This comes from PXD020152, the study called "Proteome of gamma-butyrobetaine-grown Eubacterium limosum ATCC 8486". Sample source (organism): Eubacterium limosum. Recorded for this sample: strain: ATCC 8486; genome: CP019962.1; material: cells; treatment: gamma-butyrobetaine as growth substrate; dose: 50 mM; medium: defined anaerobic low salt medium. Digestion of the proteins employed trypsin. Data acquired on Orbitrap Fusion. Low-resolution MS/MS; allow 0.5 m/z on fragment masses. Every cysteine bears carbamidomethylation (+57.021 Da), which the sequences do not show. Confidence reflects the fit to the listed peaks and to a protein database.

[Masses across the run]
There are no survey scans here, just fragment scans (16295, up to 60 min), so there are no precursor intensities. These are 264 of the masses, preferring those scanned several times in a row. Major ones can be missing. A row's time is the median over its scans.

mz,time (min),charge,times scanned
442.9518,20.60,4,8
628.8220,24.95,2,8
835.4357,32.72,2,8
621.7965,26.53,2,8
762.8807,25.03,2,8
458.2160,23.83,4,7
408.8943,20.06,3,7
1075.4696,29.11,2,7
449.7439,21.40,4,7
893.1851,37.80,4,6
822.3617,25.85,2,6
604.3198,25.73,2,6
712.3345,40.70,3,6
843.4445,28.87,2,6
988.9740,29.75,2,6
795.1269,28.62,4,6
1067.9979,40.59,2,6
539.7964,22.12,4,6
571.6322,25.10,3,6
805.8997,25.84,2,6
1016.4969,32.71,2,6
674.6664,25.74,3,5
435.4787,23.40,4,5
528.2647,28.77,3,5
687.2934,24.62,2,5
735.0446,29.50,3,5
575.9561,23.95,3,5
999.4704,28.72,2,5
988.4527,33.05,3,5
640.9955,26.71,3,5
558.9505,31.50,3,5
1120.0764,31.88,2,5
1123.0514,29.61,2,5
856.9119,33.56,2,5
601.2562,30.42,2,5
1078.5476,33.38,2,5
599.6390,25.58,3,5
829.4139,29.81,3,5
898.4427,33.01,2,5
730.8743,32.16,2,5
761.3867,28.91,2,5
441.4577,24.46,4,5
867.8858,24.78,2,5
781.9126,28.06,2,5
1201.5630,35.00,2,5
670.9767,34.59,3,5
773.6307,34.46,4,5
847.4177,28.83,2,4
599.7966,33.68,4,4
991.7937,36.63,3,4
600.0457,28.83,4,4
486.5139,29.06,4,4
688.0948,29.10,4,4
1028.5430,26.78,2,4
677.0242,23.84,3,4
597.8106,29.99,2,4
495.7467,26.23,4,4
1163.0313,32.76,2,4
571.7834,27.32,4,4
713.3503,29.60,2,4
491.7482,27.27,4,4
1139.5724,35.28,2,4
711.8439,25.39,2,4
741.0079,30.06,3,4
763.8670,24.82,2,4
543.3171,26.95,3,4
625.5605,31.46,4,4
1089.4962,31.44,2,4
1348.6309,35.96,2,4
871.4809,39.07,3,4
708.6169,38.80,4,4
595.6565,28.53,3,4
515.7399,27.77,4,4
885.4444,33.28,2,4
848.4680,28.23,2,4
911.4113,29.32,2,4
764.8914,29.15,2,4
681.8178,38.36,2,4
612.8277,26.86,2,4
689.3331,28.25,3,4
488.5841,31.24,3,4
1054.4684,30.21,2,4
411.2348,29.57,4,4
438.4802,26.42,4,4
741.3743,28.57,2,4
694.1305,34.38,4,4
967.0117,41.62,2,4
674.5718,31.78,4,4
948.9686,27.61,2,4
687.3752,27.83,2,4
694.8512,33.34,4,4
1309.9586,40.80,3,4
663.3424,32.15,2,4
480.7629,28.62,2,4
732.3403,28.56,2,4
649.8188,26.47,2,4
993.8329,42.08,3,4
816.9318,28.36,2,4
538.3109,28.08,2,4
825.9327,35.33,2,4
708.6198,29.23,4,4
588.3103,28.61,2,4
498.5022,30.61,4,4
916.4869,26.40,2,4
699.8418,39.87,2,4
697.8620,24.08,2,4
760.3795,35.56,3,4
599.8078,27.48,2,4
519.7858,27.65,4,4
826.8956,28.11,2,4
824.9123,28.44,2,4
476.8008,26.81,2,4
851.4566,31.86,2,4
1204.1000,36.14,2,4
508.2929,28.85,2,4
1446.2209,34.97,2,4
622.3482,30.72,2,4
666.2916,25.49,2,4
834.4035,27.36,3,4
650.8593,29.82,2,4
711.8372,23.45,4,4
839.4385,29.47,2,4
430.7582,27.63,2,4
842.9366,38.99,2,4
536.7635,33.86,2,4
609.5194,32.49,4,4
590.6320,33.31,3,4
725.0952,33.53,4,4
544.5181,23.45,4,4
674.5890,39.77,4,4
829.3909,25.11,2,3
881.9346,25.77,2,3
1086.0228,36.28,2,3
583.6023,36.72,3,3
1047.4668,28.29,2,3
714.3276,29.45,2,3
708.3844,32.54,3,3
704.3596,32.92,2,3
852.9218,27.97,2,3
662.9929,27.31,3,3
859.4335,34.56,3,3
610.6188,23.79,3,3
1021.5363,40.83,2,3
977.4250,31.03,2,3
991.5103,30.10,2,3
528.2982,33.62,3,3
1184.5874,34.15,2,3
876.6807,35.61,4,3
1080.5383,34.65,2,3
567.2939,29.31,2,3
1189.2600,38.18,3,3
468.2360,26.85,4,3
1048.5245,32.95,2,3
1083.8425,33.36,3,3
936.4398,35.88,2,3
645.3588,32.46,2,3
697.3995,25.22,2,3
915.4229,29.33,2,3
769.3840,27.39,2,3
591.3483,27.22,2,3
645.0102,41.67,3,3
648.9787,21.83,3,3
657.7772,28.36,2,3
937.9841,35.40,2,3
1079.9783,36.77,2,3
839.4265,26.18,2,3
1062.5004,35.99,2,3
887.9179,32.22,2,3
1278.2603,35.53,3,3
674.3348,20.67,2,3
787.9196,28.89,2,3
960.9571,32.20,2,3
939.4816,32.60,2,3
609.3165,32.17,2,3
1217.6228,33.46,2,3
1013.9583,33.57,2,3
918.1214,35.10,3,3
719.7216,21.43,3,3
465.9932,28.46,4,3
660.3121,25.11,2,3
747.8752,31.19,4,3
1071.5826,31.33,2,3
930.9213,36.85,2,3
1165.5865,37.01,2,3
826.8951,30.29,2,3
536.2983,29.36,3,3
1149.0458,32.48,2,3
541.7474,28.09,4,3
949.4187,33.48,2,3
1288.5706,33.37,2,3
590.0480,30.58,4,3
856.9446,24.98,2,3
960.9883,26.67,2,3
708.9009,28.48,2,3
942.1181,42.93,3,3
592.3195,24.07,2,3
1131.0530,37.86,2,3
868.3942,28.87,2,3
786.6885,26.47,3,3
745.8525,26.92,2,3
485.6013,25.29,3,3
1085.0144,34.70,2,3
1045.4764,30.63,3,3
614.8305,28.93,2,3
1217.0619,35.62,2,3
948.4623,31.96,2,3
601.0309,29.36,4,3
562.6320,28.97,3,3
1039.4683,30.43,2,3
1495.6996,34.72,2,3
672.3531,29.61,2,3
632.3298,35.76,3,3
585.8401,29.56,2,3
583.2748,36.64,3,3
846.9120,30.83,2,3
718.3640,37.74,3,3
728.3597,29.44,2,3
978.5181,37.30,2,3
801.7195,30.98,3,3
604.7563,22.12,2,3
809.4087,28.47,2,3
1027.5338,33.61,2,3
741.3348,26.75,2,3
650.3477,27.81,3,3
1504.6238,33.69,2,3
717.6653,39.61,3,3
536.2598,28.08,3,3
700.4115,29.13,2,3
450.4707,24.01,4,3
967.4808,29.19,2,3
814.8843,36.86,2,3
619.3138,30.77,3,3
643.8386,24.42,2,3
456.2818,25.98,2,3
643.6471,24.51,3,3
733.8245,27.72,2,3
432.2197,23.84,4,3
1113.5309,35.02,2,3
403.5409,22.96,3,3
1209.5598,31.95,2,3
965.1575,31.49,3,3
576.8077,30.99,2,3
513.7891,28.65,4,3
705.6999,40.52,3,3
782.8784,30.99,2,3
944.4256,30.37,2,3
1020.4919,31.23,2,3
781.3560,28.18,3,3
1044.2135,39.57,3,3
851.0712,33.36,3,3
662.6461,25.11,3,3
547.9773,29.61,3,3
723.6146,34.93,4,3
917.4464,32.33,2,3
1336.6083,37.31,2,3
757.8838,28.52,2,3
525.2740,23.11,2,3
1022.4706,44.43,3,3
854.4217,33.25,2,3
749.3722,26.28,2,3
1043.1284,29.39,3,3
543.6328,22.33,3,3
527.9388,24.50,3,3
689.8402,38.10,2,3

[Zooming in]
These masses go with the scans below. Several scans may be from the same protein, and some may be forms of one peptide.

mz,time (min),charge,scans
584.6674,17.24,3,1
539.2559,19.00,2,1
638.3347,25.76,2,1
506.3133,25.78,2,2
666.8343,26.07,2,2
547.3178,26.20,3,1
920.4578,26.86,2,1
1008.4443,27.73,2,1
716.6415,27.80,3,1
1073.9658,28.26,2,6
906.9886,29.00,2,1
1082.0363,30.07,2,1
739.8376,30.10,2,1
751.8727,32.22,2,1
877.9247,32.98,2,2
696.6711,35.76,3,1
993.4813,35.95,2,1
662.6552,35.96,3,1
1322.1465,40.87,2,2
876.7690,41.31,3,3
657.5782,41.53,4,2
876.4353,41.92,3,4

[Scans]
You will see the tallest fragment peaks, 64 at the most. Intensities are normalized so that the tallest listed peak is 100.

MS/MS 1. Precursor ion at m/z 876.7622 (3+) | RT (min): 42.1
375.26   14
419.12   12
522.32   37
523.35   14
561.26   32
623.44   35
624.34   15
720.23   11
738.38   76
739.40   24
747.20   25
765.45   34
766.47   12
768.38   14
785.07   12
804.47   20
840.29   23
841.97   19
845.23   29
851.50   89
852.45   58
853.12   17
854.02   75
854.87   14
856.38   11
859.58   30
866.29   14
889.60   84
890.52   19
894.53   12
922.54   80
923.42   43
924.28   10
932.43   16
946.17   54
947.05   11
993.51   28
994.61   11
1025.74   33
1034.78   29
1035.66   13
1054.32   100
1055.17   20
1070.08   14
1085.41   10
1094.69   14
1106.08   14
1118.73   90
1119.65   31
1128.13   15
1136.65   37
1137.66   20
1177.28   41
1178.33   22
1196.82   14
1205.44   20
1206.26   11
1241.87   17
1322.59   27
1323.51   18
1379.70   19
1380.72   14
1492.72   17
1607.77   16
Assignments: 375.26 is y3+ | 522.32 is y4+ | 623.44 is y5+ | 738.38 is y6+ | 851.50 is y7+ | 922.54 is y8+ | 1136.65 is y10+ | 768.38 is y14++ | 932.43 is y17++ | 1034.78 is y19++ | 1070.08 is y20++ | 419.12 is b4+ | 561.26 is b6+ | 765.45 is b8+ | 894.53 is b9+ | 993.51 is b10+ | 1322.59 is b13+ | 1379.70 is b14+ | 1492.72 is b15+ | 747.20 is b15++ | 1607.77 is b16+ | 804.47 is b16++ | 854.02 is b17++ | 889.60 is b18++ | 946.17 is b19++ | 1054.32 is b21++ | 1177.28 is b23++ | 1241.87 is b24++ | 1025.74 is y19-H2O++ | 1196.82 is y23-H2O++ | 1118.73 is b22-H2O++ | 523.35 is y4+ M+1 | 624.34 is y5+ M+1 | 739.40 is y6+ M+1 | 766.47 is b8+ M+1 | 852.45 is y7+ M+1 | 923.42 is y8+ M+1 | 994.61 is b10+ M+1 | 1137.66 is y10+ M+1 | 1323.51 is b13+ M+1 | 1380.72 is b14+ M+1
Sequence: SMAEAAGFQ(+0.98)VTDLGIDVAIDTFVEK (98%)
Source protein: Quaternary-amine-specific corrinoid protein (mtqC, P0DX07)

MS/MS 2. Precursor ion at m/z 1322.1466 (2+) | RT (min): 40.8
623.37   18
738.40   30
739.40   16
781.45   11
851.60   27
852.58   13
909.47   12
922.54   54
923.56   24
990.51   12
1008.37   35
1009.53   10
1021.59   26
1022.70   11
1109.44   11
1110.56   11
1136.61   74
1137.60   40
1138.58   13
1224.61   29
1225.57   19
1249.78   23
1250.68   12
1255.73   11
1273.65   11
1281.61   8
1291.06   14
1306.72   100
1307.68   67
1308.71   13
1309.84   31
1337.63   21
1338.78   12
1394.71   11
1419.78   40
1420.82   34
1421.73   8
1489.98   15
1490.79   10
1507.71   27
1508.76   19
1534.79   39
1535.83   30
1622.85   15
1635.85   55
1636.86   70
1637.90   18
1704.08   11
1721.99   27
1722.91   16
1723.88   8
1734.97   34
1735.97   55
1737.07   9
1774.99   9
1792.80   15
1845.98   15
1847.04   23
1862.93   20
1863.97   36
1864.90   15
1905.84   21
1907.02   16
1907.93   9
Against scan 1, this peptide measures about 15.01 Da heavier. Shared peaks include that scan's y5+, y6+, y7+, y8+ and y10+. Shifted by that mass: scan 1's b9+ to 909.47, b10+ to 1008.37, b13+ to 1337.63, b14+ to 1394.71, b15+ to 1507.71.
Assignments: 623.37 is y5+ | 738.40 is y6+ | 851.60 is y7+ | 922.54 is y8+ | 1021.59 is y9+ | 1136.61 is y10+ | 1249.78 is y11+ | 1306.72 is y12+ | 1419.78 is y13+ | 1534.79 is y14+ | 1635.85 is y15+ | 1734.97 is y16+ | 1862.93 is y17+ | 781.45 is b8+ | 909.47 is b9+ | 1008.37 is b10+ | 1109.44 is b11+ | 1224.61 is b12+ | 1337.63 is b13+ | 1394.71 is b14+ | 1507.71 is b15+ | 1622.85 is b16+ | 1721.99 is b17+ | 1792.80 is b18+ | 1905.84 is b19+ | 1845.98 is y17-NH3+ | 990.51 is b10-H2O+ | 739.40 is y6+ M+1 | 852.58 is y7+ M+1 | 923.56 is y8+ M+1 | 1009.53 is b10+ M+1 | 1022.70 is y9+ M+1 | 1137.60 is y10+ M+1 | 1225.57 is b12+ M+1 | 1250.68 is y11+ M+1 | 1307.68 is y12+ M+1 | 1338.78 is b13+ M+1 | 1420.82 is y13+ M+1 | 1508.76 is b15+ M+1 | 1535.83 is y14+ M+1 | 1722.91 is b17+ M+1 | 1907.02 is b19+ M+1
Sequence: SM(+15.99)AEAAGFQVTDLGIDVAIDTFVEK (99%)
Source protein: Quaternary-amine-specific corrinoid protein (mtqC, P0DX07)

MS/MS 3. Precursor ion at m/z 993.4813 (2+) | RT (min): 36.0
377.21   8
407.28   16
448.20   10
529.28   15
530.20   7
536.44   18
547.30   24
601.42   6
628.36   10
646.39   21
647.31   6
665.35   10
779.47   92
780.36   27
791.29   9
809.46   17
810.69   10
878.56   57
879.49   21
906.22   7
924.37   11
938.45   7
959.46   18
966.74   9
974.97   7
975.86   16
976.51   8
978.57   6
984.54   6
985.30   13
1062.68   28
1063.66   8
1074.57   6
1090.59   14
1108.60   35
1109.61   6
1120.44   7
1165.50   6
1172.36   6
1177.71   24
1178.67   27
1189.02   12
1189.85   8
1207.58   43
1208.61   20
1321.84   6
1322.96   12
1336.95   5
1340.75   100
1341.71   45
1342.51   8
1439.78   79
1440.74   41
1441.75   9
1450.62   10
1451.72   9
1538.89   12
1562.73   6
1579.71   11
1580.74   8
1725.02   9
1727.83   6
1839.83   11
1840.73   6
Assignments: 407.28 is y3+ | 536.44 is y4+ | 665.35 is y5+ | 779.47 is y6+ | 878.56 is y7+ | 1062.68 is y9+ | 1177.71 is y10+ | 1340.75 is y11+ | 1439.78 is y12+ | 1538.89 is y13+ | 1725.02 is y15+ | 377.21 is b3+ | 448.20 is b4+ | 547.30 is b5+ | 646.39 is b6+ | 809.46 is b7+ | 924.37 is b8+ | 1108.60 is b10+ | 1207.58 is b11+ | 1321.84 is b12+ | 1450.62 is b13+ | 1579.71 is b14+ | 1839.83 is b16+ | 529.28 is b5-H2O+ | 628.36 is b6-H2O+ | 791.29 is b7-H2O+ | 978.57 is b9-NH3+ | 1090.59 is b10-H2O+ | 1562.73 is b14-NH3+ | 984.54 is precursor-H2O++ | 530.20 is b5-H2O+ M+1 | 647.31 is b6+ M+1 | 780.36 is y6+ M+1 | 879.49 is y7+ M+1 | 1063.66 is y9+ M+1 | 1109.61 is b10+ M+1 | 1208.61 is b11+ M+1 | 1341.71 is y11+ M+1 | 1440.74 is y12+ M+1 | 1451.72 is b13+ M+1 | 1580.74 is b14+ M+1 | 1840.73 is b16+ M+1
Sequence: TCDAVVYDALVNEEFLK (99%)
Source protein: Porphobilinogen deaminase (hemC, A0AAC9QUD9)

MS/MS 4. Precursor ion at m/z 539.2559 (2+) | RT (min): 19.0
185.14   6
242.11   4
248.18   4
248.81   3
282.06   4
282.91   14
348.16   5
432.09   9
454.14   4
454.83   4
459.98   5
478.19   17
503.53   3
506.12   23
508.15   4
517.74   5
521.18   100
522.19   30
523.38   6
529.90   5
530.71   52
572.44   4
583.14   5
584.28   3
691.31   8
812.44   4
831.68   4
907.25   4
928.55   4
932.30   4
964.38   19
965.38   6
Assignments: 248.18 is y2+ | 478.19 is y4+ | 691.31 is y6+ | 907.25 is y8+ | 454.14 is y8++ | 964.38 is y9+ | 812.44 is b8-H2O+ | 530.71 is precursor-H2O++ | 965.38 is y9+ M+1
Sequence: IGSENVDDTK (99%)
Source protein: Porphobilinogen deaminase (hemC, A0AAC9QUD9)

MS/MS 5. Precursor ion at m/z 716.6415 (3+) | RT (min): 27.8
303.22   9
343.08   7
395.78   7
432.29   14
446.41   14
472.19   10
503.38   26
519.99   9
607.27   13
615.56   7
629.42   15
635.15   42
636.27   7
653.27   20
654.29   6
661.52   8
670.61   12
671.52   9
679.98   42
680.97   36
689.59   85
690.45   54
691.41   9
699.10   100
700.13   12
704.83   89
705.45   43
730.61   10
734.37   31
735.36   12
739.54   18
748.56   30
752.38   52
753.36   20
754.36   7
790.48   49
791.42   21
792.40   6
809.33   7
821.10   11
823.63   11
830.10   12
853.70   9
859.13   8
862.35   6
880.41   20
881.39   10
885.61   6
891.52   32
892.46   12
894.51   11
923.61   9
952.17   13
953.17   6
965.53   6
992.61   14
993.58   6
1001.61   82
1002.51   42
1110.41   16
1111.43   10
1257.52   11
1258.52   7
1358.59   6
Assignments: 303.22 is y3+ | 432.29 is y4+ | 503.38 is y5+ | 689.59 is y7+ | 790.48 is y8+ | 395.78 is y8++ | 891.52 is y9+ | 446.41 is y9++ | 519.99 is y10++ | 635.15 is y12++ | 670.61 is y13++ | 699.10 is y14++ | 748.56 is y15++ | 830.10 is y16++ | 894.51 is y17++ | 653.27 is b5+ | 752.38 is b6+ | 809.33 is b7+ | 880.41 is b8+ | 1110.41 is b10+ | 1257.52 is b11+ | 629.42 is b11++ | 1358.59 is b12+ | 679.98 is b12++ | 730.61 is b13++ | 823.63 is b15++ | 859.13 is b16++ | 923.61 is b17++ | 952.17 is b18++ | 1001.61 is b19++ | 661.52 is y13-H2O++ | 739.54 is y15-H2O++ | 821.10 is y16-H2O++ | 885.61 is y17-H2O++ | 965.53 is y18-H2O++ | 343.08 is b3-H2O+ | 472.19 is b4-H2O+ | 734.37 is b6-H2O+ | 862.35 is b8-H2O+ | 992.61 is b19-H2O++ | 654.29 is b5+ M+1 | 735.36 is b6-H2O+ M+1 | 753.36 is b6+ M+1 | 791.42 is y8+ M+1 | 881.39 is b8+ M+1 | 892.46 is y9+ M+1 | 1111.43 is b10+ M+1 | 1258.52 is b11+ M+1
Sequence: EACEYVGADDFTTN(+0.98)AAEGVK (98%)
Source protein: Quaternary-amine-specific corrinoid protein (mtqC, P0DX07)

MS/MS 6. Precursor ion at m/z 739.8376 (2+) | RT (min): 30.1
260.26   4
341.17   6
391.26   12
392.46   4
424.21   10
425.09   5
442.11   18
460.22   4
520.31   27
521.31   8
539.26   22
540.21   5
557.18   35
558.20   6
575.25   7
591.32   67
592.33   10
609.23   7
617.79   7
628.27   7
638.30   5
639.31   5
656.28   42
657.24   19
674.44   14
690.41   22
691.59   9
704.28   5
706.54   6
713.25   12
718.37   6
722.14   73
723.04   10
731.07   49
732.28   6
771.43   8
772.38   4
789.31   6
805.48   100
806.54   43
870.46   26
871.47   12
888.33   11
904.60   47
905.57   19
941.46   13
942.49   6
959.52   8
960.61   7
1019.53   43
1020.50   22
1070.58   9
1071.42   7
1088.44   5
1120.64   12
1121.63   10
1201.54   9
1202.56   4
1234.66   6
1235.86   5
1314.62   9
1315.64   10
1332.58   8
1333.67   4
Assignments: 260.26 is y2+ | 391.26 is y3+ | 520.31 is y4+ | 591.32 is y5+ | 690.41 is y6+ | 805.48 is y7+ | 904.60 is y8+ | 1019.53 is y9+ | 1120.64 is y10+ | 1234.66 is y11+ | 617.79 is y11++ | 460.22 is b4+ | 575.25 is b5+ | 789.31 is b7+ | 888.33 is b8+ | 959.52 is b9+ | 1088.44 is b10+ | 1332.58 is b12+ | 341.17 is b3-H2O+ | 442.11 is b4-H2O+ | 557.18 is b5-H2O+ | 656.28 is b6-H2O+ | 870.46 is b8-H2O+ | 941.46 is b9-H2O+ | 1201.54 is b11-H2O+ | 1314.62 is b12-H2O+ | 1315.64 is b12-NH3+ | 731.07 is precursor-H2O++ | 521.31 is y4+ M+1 | 592.33 is y5+ M+1 | 691.59 is y6+ M+1 | 806.54 is y7+ M+1 | 871.47 is b8-H2O+ M+1 | 905.57 is y8+ M+1 | 1020.50 is y9+ M+1 | 1121.63 is y10+ M+1 | 1235.86 is y11+ M+1 | 1333.67 is b12+ M+1
Sequence: EDNTDVDVAEMLK (99%)
Source protein: Porphobilinogen deaminase (hemC, A0AAC9QUD9)

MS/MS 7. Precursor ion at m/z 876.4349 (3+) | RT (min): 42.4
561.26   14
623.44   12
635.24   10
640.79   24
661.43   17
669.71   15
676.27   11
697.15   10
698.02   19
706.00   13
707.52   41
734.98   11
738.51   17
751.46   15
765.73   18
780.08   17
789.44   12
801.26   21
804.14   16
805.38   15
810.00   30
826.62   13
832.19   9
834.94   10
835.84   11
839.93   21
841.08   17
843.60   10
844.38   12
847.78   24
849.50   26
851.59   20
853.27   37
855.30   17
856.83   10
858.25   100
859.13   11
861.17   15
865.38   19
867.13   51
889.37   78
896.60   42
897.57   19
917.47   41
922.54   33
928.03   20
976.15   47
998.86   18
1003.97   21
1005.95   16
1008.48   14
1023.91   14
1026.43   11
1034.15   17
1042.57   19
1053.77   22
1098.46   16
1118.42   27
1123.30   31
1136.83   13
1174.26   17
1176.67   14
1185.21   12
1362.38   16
Compared with scan 1, the neutral mass is about 0.98 Da lighter. The peaks in common include that scan's b6+, b16++, b18++, y5+, y6+, y7+ and y8+.
Assignments: 623.44 is y5+ | 738.51 is y6+ | 851.59 is y7+ | 922.54 is y8+ | 1034.15 is y19++ | 561.26 is b6+ | 661.43 is b13++ | 804.14 is b16++ | 853.27 is b17++ | 889.37 is b18++ | 1053.77 is b21++ | 1176.67 is b23++
Sequence: SMAEAAGFQVTDLGIDVAIDTFVEK (90%)
Source protein: Quaternary-amine-specific corrinoid protein (mtqC, P0DX07)

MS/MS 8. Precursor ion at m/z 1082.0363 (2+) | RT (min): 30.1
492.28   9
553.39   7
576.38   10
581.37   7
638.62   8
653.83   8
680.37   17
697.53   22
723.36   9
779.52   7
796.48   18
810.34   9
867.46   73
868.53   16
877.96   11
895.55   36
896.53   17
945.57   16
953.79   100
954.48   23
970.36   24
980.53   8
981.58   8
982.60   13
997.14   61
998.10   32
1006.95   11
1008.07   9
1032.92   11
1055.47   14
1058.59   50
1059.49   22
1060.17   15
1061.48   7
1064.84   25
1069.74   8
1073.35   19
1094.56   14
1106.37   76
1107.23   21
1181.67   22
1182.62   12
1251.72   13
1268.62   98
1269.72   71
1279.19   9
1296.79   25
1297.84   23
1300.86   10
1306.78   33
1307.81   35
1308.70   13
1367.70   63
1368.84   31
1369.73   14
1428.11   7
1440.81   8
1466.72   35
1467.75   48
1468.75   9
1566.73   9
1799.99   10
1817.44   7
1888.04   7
Assignments: 576.38 is y5+ | 723.36 is y6+ | 810.34 is y7+ | 867.46 is y8+ | 980.53 is y9+ | 1094.56 is y10+ | 1181.67 is y11+ | 1268.62 is y12+ | 1367.70 is y13+ | 1466.72 is y14+ | 953.79 is y18++ | 997.14 is y19++ | 697.53 is b7+ | 796.48 is b8+ | 895.55 is b9+ | 982.60 is b10+ | 1069.74 is b11+ | 1296.79 is b13+ | 1440.81 is b15+ | 581.37 is b6-NH3+ | 680.37 is b7-NH3+ | 779.52 is b8-NH3+ | 1799.99 is b18-NH3+ | 1073.35 is precursor-H2O++ | 868.53 is y8+ M+1 | 896.53 is b9+ M+1 | 1182.62 is y11+ M+1 | 1269.72 is y12+ M+1 | 1297.84 is b13+ M+1 | 1368.84 is y13+ M+1
Sequence: AVSPENVVVSSNIGSFNDAEK (99%)
Source protein: BMP family ABC transporter substrate-binding protein (B2M23_09040, A0AAC9QU54)

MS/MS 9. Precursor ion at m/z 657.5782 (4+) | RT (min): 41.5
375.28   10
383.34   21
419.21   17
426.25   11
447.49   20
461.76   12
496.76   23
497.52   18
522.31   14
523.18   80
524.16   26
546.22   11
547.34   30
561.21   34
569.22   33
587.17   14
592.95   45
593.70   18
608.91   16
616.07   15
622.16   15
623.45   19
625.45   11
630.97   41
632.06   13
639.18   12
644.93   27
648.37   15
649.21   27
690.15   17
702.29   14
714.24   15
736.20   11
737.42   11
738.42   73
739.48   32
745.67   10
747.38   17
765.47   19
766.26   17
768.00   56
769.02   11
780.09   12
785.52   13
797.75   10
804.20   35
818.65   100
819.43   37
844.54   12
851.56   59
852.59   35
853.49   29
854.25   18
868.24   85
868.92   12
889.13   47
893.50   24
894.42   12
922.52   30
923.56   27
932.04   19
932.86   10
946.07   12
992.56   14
Same neutral mass as scan 7, at another charge. The peaks in common include scan 7's b6+, b16++, b18++, y5+, y6+, y7+ and y8+.
Assignments: 375.28 is y3+ | 522.31 is y4+ | 623.45 is y5+ | 738.42 is y6+ | 851.56 is y7+ | 922.52 is y8+ | 768.00 is y14++ | 818.65 is y15++ | 868.24 is y16++ | 932.04 is y17++ | 419.21 is b4+ | 561.21 is b6+ | 765.47 is b8+ | 893.50 is b9+ | 992.56 is b10+ | 690.15 is b14++ | 804.20 is b16++ | 889.13 is b18++ | 747.38 is b8-H2O+ | 739.48 is y6+ M+1 | 852.59 is y7+ M+1 | 894.42 is b9+ M+1
Sequence: SMAEAAGFQVTDLGIDVAIDTFVEK (99%)
Source protein: Quaternary-amine-specific corrinoid protein (mtqC, P0DX07)

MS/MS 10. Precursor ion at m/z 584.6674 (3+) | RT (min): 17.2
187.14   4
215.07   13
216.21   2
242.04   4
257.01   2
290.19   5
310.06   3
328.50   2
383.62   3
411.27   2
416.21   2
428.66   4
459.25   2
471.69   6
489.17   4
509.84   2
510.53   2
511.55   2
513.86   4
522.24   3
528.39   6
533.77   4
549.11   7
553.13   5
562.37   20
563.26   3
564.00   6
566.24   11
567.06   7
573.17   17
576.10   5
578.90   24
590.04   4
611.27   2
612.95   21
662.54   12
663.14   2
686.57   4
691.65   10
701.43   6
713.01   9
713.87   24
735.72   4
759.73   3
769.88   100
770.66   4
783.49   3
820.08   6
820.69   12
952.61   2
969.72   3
Assignments: 459.25 is y4+ | 533.77 is y9++ | 562.37 is y10++ | 612.95 is y11++ | 662.54 is y12++ | 713.01 is y13++ | 769.88 is y14++ | 820.08 is y15++ | 215.07 is b2+ | 528.39 is b5+ | 686.57 is b7+ | 783.49 is b8-H2O+ | 187.14 is a2+ | 578.90 is precursor-H2O+++
Sequence: ITITVTGDEHILAQIK (99%)
Source protein: Acetolactate synthase small subunit (ilvN, A0AAC9QUD6)

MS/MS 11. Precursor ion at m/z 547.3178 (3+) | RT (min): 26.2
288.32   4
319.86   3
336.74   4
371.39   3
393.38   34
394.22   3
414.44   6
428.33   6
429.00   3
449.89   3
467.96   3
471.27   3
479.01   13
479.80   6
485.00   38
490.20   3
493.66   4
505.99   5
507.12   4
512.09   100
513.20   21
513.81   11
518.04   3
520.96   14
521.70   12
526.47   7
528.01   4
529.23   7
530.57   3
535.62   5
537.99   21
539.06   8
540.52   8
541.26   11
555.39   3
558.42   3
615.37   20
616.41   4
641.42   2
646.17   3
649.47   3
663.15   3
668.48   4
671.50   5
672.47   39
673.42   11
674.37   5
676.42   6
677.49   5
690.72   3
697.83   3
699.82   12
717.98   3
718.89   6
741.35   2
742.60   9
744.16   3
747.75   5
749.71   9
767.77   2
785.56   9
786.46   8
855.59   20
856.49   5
Assignments: 558.42 is y5+ | 615.37 is y6+ | 672.47 is y7+ | 785.56 is y8+ | 393.38 is y8++ | 449.89 is y9++ | 671.50 is y13++ | 749.71 is y15++ | 742.60 is b8+ | 855.59 is b9+ | 428.33 is b9++ | 485.00 is b10++ | 616.41 is y6+ M+1 | 673.42 is y7+ M+1 | 856.49 is b9+ M+1
Sequence: AAGVDSKLIIGGNPVTK (99%)
Source protein: Quaternary-amine-specific corrinoid protein (mtqC, P0DX07)

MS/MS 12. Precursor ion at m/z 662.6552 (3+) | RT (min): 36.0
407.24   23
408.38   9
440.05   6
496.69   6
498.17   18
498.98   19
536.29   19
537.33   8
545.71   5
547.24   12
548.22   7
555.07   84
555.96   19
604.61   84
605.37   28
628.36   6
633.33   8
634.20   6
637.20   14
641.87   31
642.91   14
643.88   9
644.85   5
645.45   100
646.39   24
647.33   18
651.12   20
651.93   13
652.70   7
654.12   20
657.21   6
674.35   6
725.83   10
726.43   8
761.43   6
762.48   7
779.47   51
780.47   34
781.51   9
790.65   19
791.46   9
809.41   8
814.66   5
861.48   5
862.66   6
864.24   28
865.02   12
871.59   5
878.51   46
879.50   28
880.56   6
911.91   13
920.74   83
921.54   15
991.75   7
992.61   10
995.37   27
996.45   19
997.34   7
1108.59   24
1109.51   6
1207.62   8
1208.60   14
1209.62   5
Same neutral mass as scan 3, in a different charge state and at about the same time. The peaks in common include scan 3's b5+, b7+, b10+, b11+, y3+, y4+, y6+ and y7+.
Assignments: 407.24 is y3+ | 536.29 is y4+ | 779.47 is y6+ | 878.51 is y7+ | 991.75 is y8+ | 547.24 is b5+ | 809.41 is b7+ | 995.37 is b9+ | 498.17 is b9++ | 1108.59 is b10+ | 555.07 is b10++ | 1207.62 is b11+ | 604.61 is b11++ | 725.83 is b13++ | 790.65 is b14++ | 864.24 is b15++ | 920.74 is b16++ | 762.48 is y6-NH3+ | 861.48 is y7-NH3+ | 628.36 is b6-H2O+ | 408.38 is y3+ M+1 | 537.33 is y4+ M+1 | 879.50 is y7+ M+1 | 996.45 is b9+ M+1 | 1109.51 is b10+ M+1
Sequence: TCDAVVYDALVNEEFLK (99%)
Source protein: Porphobilinogen deaminase (hemC, A0AAC9QUD9)

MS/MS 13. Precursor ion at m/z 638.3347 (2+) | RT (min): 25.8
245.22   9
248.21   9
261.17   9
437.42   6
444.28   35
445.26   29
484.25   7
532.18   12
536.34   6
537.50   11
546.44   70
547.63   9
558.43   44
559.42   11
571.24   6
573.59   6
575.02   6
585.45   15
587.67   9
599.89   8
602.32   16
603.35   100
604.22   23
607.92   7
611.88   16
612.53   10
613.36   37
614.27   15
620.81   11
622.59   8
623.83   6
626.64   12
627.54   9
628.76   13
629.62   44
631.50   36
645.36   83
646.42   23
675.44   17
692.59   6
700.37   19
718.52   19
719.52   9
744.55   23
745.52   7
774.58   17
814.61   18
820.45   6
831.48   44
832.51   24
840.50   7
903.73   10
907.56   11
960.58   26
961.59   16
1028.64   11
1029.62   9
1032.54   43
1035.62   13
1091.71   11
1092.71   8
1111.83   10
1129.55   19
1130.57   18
Assignments: 248.21 is y2+ | 444.28 is y4+ | 558.43 is y5+ | 645.36 is y6+ | 744.55 is y7+ | 831.48 is y8+ | 960.58 is y9+ | 1091.71 is y10+ | 546.44 is y10++ | 532.18 is b5+ | 631.50 is b6+ | 718.52 is b7+ | 1028.64 is b10+ | 1129.55 is b11+ | 613.36 is b6-H2O+ | 700.37 is b7-H2O+ | 629.62 is precursor-H2O++ | 559.42 is y5+ M+1 | 614.27 is b6-H2O+ M+1 | 646.42 is y6+ M+1 | 719.52 is b7+ M+1 | 745.52 is y7+ M+1 | 961.59 is y9+ M+1 | 1029.62 is b10+ M+1 | 1092.71 is y10+ M+1
Sequence: ALMESVSNPVTK (99%)
Source protein: Porphobilinogen deaminase (hemC, A0AAC9QUD9)

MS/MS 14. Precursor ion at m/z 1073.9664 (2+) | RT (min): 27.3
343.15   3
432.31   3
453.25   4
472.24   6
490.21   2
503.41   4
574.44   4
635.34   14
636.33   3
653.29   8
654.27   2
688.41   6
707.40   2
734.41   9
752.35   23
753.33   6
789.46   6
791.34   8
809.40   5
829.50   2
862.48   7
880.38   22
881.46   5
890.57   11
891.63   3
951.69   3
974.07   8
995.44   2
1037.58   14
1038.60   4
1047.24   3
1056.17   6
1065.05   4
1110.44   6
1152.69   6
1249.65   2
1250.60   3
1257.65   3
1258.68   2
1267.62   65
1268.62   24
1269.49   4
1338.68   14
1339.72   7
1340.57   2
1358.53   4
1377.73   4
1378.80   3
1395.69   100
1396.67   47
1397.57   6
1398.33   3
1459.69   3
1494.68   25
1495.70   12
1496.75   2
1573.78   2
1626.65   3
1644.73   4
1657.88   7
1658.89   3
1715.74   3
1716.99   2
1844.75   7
Against scan 5, the neutral mass is about 0.98 Da lighter. Shared peaks include scan 5's b6+, b7+, b8+, b10+, b11+, b12+, y4+ and y5+.
Assignments: 432.31 is y4+ | 503.41 is y5+ | 574.44 is y6+ | 688.41 is y7+ | 789.46 is y8+ | 890.57 is y9+ | 1037.58 is y10+ | 1152.69 is y11+ | 1267.62 is y12+ | 1338.68 is y13+ | 1395.69 is y14+ | 1494.68 is y15+ | 1657.88 is y16+ | 829.50 is y16++ | 974.07 is y18++ | 490.21 is b4+ | 653.29 is b5+ | 752.35 is b6+ | 809.40 is b7+ | 880.38 is b8+ | 995.44 is b9+ | 1110.44 is b10+ | 1257.65 is b11+ | 1358.53 is b12+ | 1459.69 is b13+ | 1573.78 is b14+ | 1644.73 is b15+ | 1715.74 is b16+ | 1844.75 is b17+ | 1249.65 is y12-H2O+ | 1250.60 is y12-NH3+ | 1377.73 is y14-H2O+ | 343.15 is b3-H2O+ | 472.24 is b4-H2O+ | 635.34 is b5-H2O+ | 734.41 is b6-H2O+ | 791.34 is b7-H2O+ | 862.48 is b8-H2O+ | 1626.65 is b15-H2O+ | 1065.05 is precursor-H2O++ | 636.33 is b5-H2O+ M+1 | 654.27 is b5+ M+1 | 753.33 is b6+ M+1 | 881.46 is b8+ M+1 | 891.63 is y9+ M+1 | 1038.60 is y10+ M+1 | 1258.68 is b11+ M+1 | 1268.62 is y12+ M+1 | 1339.72 is y13+ M+1 | 1378.80 is y14-H2O+ M+1 | 1396.67 is y14+ M+1 | 1495.70 is y15+ M+1 | 1658.89 is y16+ M+1
Sequence: EACEYVGADDFTTNAAEGVK (99%)
Source protein: Quaternary-amine-specific corrinoid protein (mtqC, P0DX07)

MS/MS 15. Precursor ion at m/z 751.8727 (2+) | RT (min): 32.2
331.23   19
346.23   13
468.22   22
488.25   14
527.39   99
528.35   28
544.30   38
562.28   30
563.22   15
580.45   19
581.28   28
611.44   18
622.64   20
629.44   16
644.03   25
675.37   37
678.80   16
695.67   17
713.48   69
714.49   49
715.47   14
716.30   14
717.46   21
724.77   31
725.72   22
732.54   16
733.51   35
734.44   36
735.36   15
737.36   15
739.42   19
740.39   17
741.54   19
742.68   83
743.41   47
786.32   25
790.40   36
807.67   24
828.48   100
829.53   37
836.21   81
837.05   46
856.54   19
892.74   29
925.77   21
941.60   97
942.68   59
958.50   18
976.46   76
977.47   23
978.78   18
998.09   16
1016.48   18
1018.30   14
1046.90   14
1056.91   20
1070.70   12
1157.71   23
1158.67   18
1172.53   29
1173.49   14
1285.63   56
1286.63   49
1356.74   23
Assignments: 331.23 is y3+ | 527.39 is y5+ | 713.48 is y6+ | 828.48 is y7+ | 941.60 is y8+ | 1070.70 is y9+ | 1157.71 is y10+ | 644.03 is y11++ | 346.23 is b3+ | 562.28 is b5+ | 675.37 is b6+ | 790.40 is b7+ | 976.46 is b8+ | 1172.53 is b10+ | 1285.63 is b11+ | 1356.74 is b12+ | 544.30 is b5-H2O+ | 958.50 is b8-H2O+ | 742.68 is precursor-H2O++ | 528.35 is y5+ M+1 | 829.53 is y7+ M+1 | 942.68 is y8+ M+1 | 977.47 is b8+ M+1 | 1158.67 is y10+ M+1 | 1173.49 is b10+ M+1
Sequence: SEESELDWPVLAK (99%)
Source protein: Porphobilinogen deaminase (hemC, A0AAC9QUD9)

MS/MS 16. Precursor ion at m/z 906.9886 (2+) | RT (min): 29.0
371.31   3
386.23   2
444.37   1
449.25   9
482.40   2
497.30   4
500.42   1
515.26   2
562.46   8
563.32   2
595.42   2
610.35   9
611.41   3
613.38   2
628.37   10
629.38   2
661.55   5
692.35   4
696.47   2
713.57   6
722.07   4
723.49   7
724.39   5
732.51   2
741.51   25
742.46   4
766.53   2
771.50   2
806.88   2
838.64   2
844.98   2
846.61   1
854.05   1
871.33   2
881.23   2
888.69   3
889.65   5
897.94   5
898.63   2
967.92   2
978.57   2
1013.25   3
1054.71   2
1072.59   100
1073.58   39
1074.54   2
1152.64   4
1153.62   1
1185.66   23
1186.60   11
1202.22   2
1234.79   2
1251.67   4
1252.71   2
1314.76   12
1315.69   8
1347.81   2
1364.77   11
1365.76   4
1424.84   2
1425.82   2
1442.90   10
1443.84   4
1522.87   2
Assignments: 449.25 is y5+ | 562.46 is y6+ | 661.55 is y7+ | 732.51 is y8+ | 1072.59 is y11+ | 1185.66 is y12+ | 1314.76 is y13+ | 1442.90 is y14+ | 722.07 is y14++ | 771.50 is y15++ | 371.31 is b4+ | 628.37 is b6+ | 741.51 is b7+ | 1152.64 is b11+ | 1251.67 is b12+ | 1364.77 is b13+ | 1522.87 is b15+ | 1425.82 is y14-NH3+ | 482.40 is b5-NH3+ | 610.35 is b6-H2O+ | 723.49 is b7-H2O+ | 897.94 is precursor-H2O++ | 563.32 is y6+ M+1 | 629.38 is b6+ M+1 | 742.46 is b7+ M+1 | 1073.58 is y11+ M+1 | 1153.62 is b11+ M+1 | 1186.60 is y12+ M+1 | 1252.71 is b12+ M+1 | 1315.69 is y13+ M+1 | 1365.76 is b13+ M+1 | 1443.84 is y14+ M+1
Sequence: ISAVQELPENAVIGTGSK (99%)
Source protein: Porphobilinogen deaminase (hemC, A0AAC9QUD9)

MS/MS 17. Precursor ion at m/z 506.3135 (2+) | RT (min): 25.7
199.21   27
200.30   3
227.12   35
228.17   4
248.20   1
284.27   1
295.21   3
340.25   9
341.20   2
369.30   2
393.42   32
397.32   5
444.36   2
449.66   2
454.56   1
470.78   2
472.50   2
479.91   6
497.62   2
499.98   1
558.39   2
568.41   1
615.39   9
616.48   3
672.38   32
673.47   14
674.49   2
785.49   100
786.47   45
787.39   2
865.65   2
Relative to scan 11, this peptide measures about 628.32 Da lighter. The peaks in common include scan 11's y6+, y7+, y8+ and y8++. Shifted by that mass: that scan's b9+ to 227.12 (b2+ here).
Assignments: 248.20 is y2+ | 444.36 is y4+ | 615.39 is y6+ | 672.38 is y7+ | 785.49 is y8+ | 393.42 is y8++ | 227.12 is b2+ | 340.25 is b3+ | 397.32 is b4+ | 568.41 is b6+ | 865.65 is b9+ | 199.21 is a2+ | 369.30 is a4+ | 616.48 is y6+ M+1 | 673.47 is y7+ M+1 | 786.47 is y8+ M+1
Sequence: LIIGGNPVTK (99%)
Source protein: Quaternary-amine-specific corrinoid protein (mtqC, P0DX07)

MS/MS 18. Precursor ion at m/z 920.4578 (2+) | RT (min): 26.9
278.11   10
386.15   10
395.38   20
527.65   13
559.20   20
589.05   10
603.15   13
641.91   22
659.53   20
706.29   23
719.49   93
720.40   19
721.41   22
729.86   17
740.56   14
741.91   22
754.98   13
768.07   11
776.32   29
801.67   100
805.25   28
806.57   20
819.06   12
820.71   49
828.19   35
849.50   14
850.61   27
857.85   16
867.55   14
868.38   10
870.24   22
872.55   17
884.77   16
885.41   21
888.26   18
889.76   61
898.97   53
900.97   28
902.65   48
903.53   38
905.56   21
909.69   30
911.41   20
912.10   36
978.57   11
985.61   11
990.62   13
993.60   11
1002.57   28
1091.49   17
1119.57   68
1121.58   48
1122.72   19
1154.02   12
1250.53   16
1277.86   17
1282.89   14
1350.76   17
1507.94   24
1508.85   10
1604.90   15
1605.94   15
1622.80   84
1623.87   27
Assignments: 721.41 is y7+ | 820.71 is y8+ | 1121.58 is y11+ | 719.49 is b6+ | 806.57 is b7+ | 1119.57 is b10+ | 589.05 is b11++ | 1277.86 is b12+ | 1507.94 is b14+ | 1622.80 is b15+ | 1002.57 is b9-H2O+ | 1604.90 is b15-H2O+ | 911.41 is precursor-H2O++ | 720.40 is b6+ M+1 | 1122.72 is y11+ M+1 | 1508.85 is b14+ M+1 | 1605.94 is b15-H2O+ M+1 | 1623.87 is b15+ M+1
Sequence: RGYNIDSLTVGTTEDAK (99%)
Source protein: Acetolactate synthase small subunit (ilvN, A0AAC9QUD6)

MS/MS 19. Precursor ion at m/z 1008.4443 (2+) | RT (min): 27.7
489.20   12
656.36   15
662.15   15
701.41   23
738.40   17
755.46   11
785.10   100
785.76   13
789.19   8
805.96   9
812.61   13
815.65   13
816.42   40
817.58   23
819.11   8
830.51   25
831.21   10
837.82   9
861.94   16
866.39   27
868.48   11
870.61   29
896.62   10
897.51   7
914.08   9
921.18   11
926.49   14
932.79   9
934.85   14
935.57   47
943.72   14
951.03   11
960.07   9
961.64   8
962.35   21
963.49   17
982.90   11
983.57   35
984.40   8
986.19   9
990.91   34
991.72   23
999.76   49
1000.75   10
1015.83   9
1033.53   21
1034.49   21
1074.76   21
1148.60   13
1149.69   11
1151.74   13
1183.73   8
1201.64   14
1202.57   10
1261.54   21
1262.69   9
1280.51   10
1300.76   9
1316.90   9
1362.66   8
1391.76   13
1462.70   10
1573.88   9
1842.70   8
Assignments: 701.41 is y6+ | 962.35 is y8+ | 1033.53 is y9+ | 1148.60 is y10+ | 1261.54 is y11+ | 755.46 is b7+ | 868.48 is b8+ | 983.57 is b9+ | 1201.64 is b11+ | 805.96 is b15++ | 870.61 is b16++ | 489.20 is y4-H2O+ | 738.40 is b7-NH3+ | 1183.73 is b11-H2O+ | 999.76 is precursor-H2O++ | 963.49 is y8+ M+1 | 984.40 is b9+ M+1 | 1149.69 is y10+ M+1 | 1202.57 is b11+ M+1 | 1262.69 is y11+ M+1
Sequence: VPETQAELDAFNGHTEEE (99%)
Source protein: BMP family ABC transporter substrate-binding protein (B2M23_09040, A0AAC9QU54)

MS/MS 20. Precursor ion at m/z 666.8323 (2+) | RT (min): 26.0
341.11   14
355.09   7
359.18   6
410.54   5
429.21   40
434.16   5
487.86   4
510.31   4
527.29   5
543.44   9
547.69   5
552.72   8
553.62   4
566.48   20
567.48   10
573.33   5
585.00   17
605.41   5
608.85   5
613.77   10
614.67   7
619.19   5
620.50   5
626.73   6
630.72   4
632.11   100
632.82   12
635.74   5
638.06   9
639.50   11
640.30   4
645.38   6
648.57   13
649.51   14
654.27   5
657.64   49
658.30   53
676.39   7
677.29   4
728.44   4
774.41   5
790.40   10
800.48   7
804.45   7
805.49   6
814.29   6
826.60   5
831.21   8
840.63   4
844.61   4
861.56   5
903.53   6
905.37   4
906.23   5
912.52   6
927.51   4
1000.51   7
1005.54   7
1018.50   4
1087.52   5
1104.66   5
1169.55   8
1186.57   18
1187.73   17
Assignments: 434.16 is y4+ | 605.41 is y6+ | 676.39 is y7+ | 790.40 is y8+ | 861.56 is y9+ | 359.18 is b3+ | 543.44 is b5+ | 728.44 is b7+ | 1000.51 is b10+ | 1186.57 is b12+ | 341.11 is b3-H2O+ | 639.50 is b6-H2O+ | 1169.55 is b12-NH3+ | 658.30 is precursor-H2O++ | 1187.73 is b12+ M+1
Sequence: QVMLANAGNTSVQ (99%)
Source protein: Uncharacterized protein (B2M23_14940, A0AAC9QW68)

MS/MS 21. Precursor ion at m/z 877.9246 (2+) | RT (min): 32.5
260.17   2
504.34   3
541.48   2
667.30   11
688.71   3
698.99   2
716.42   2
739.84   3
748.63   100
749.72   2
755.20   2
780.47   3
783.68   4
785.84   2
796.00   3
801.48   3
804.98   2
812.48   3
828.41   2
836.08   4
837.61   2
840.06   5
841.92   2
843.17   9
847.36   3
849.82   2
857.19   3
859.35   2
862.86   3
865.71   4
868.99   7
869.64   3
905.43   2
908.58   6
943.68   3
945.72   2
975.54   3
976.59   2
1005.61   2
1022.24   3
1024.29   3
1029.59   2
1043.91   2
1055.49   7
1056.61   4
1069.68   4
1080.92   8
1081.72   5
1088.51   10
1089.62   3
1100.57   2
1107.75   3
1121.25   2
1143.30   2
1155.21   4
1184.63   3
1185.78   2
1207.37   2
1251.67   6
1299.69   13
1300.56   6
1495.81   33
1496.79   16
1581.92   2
Assignments: 504.34 is y4+ | 667.30 is y5+ | 780.47 is y6+ | 908.58 is y7+ | 1184.63 is y9+ | 1299.69 is y10+ | 1495.81 is y12+ | 748.63 is y12++ | 828.41 is y13++ | 260.17 is b2+ | 847.36 is b7+ | 975.54 is b8+ | 1088.51 is b9+ | 1251.67 is b10+ | 868.99 is precursor-H2O++ | 976.59 is b8+ M+1 | 1089.62 is b9+ M+1 | 1185.78 is y9+ M+1 | 1300.56 is y10+ M+1 | 1496.79 is y12+ M+1
Sequence: VCPVDEFQIYETVR (99%)
Source protein: Porphobilinogen deaminase (hemC, A0AAC9QUD9)

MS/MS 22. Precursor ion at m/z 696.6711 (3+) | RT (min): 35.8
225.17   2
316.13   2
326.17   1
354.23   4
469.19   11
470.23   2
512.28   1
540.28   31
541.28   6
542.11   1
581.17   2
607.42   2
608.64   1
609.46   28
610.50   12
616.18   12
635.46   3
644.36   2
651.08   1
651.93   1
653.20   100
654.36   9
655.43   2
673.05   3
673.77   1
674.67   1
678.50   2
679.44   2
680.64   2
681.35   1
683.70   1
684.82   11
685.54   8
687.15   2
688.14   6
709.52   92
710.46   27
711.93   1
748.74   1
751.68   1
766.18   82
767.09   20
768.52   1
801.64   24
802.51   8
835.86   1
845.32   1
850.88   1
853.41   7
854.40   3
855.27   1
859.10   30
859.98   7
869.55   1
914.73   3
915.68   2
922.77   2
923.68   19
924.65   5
Assignments: 609.46 is y11++ | 653.20 is y12++ | 709.52 is y13++ | 766.18 is y14++ | 801.64 is y15++ | 859.10 is y16++ | 923.68 is y17++ | 616.18 is y17+++ | 354.23 is b3-H2O+ | 469.19 is b4-H2O+ | 540.28 is b5-H2O+ | 470.23 is b4-H2O+ M+1 | 541.28 is b5-H2O+ M+1
Sequence: ELEDALLSGEIDMAVHSMK (90%)
Source protein: Porphobilinogen deaminase (hemC, A0AAC9QUD9)

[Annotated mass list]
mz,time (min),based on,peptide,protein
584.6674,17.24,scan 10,ITITVTGDEHILAQIK,ilvN
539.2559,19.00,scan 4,IGSENVDDTK,hemC
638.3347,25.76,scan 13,ALMESVSNPVTK,hemC
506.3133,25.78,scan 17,LIIGGNPVTK,mtqC
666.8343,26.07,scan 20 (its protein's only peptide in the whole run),QVMLANAGNTSVQ,Uncharacterized protein (A0AAC9QW68) (rests on one peptide)
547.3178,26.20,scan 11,AAGVDSKLIIGGNPVTK,mtqC
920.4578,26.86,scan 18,RGYNIDSLTVGTTEDAK,ilvN
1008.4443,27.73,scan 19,VPETQAELDAFNGHTEEE,BMP family ABC transporter substrate-binding protein (A0AAC9QU54)
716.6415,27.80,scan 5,EACEYVGADDFTTN(+0.98)AAEGVK,mtqC
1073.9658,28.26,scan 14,EACEYVGADDFTTNAAEGVK,mtqC
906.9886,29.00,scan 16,ISAVQELPENAVIGTGSK,hemC
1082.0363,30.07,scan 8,AVSPENVVVSSNIGSFNDAEK,BMP family ABC transporter substrate-binding protein (A0AAC9QU54)
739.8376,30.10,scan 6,EDNTDVDVAEMLK,hemC
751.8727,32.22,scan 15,SEESELDWPVLAK,hemC
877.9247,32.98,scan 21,VCPVDEFQIYETVR,hemC
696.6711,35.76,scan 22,ELEDALLSGEIDMAVHSMK,hemC
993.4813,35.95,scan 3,TCDAVVYDALVNEEFLK,hemC
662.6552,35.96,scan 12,TCDAVVYDALVNEEFLK,hemC
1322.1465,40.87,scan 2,SM(+15.99)AEAAGFQVTDLGIDVAIDTFVEK,mtqC
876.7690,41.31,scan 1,SMAEAAGFQ(+0.98)VTDLGIDVAIDTFVEK,mtqC
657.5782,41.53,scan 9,SMAEAAGFQVTDLGIDVAIDTFVEK,mtqC
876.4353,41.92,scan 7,SMAEAAGFQVTDLGIDVAIDTFVEK,mtqC

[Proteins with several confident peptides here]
- Scans 1, 2, 5, 7, 9, 11, 14 and 17: 4 peptides of Quaternary-amine-specific corrinoid protein (mtqC, P0DX07). These scans cover residues 112-136 and 167-203 of its 210 residues.
- Scans 3, 4, 6, 12, 13, 15, 16, 21 and 22: 8 peptides of Porphobilinogen deaminase (hemC, A0AAC9QUD9). These scans cover residues 62-80, 111-128, 215-226, 331-347, 452-464, 704-730 and 752-761 of its 804 residues.
- Scans 8 and 19: 2 peptides of BMP family ABC transporter substrate-binding protein (B2M23_09040, A0AAC9QU54). These scans cover residues 186-206 and 331-348 of its 348 residues.
- Scans 10 and 18: 2 peptides of Acetolactate synthase small subunit (ilvN, A0AAC9QUD6). These scans cover residues 27-43 and 47-62 of its 162 residues.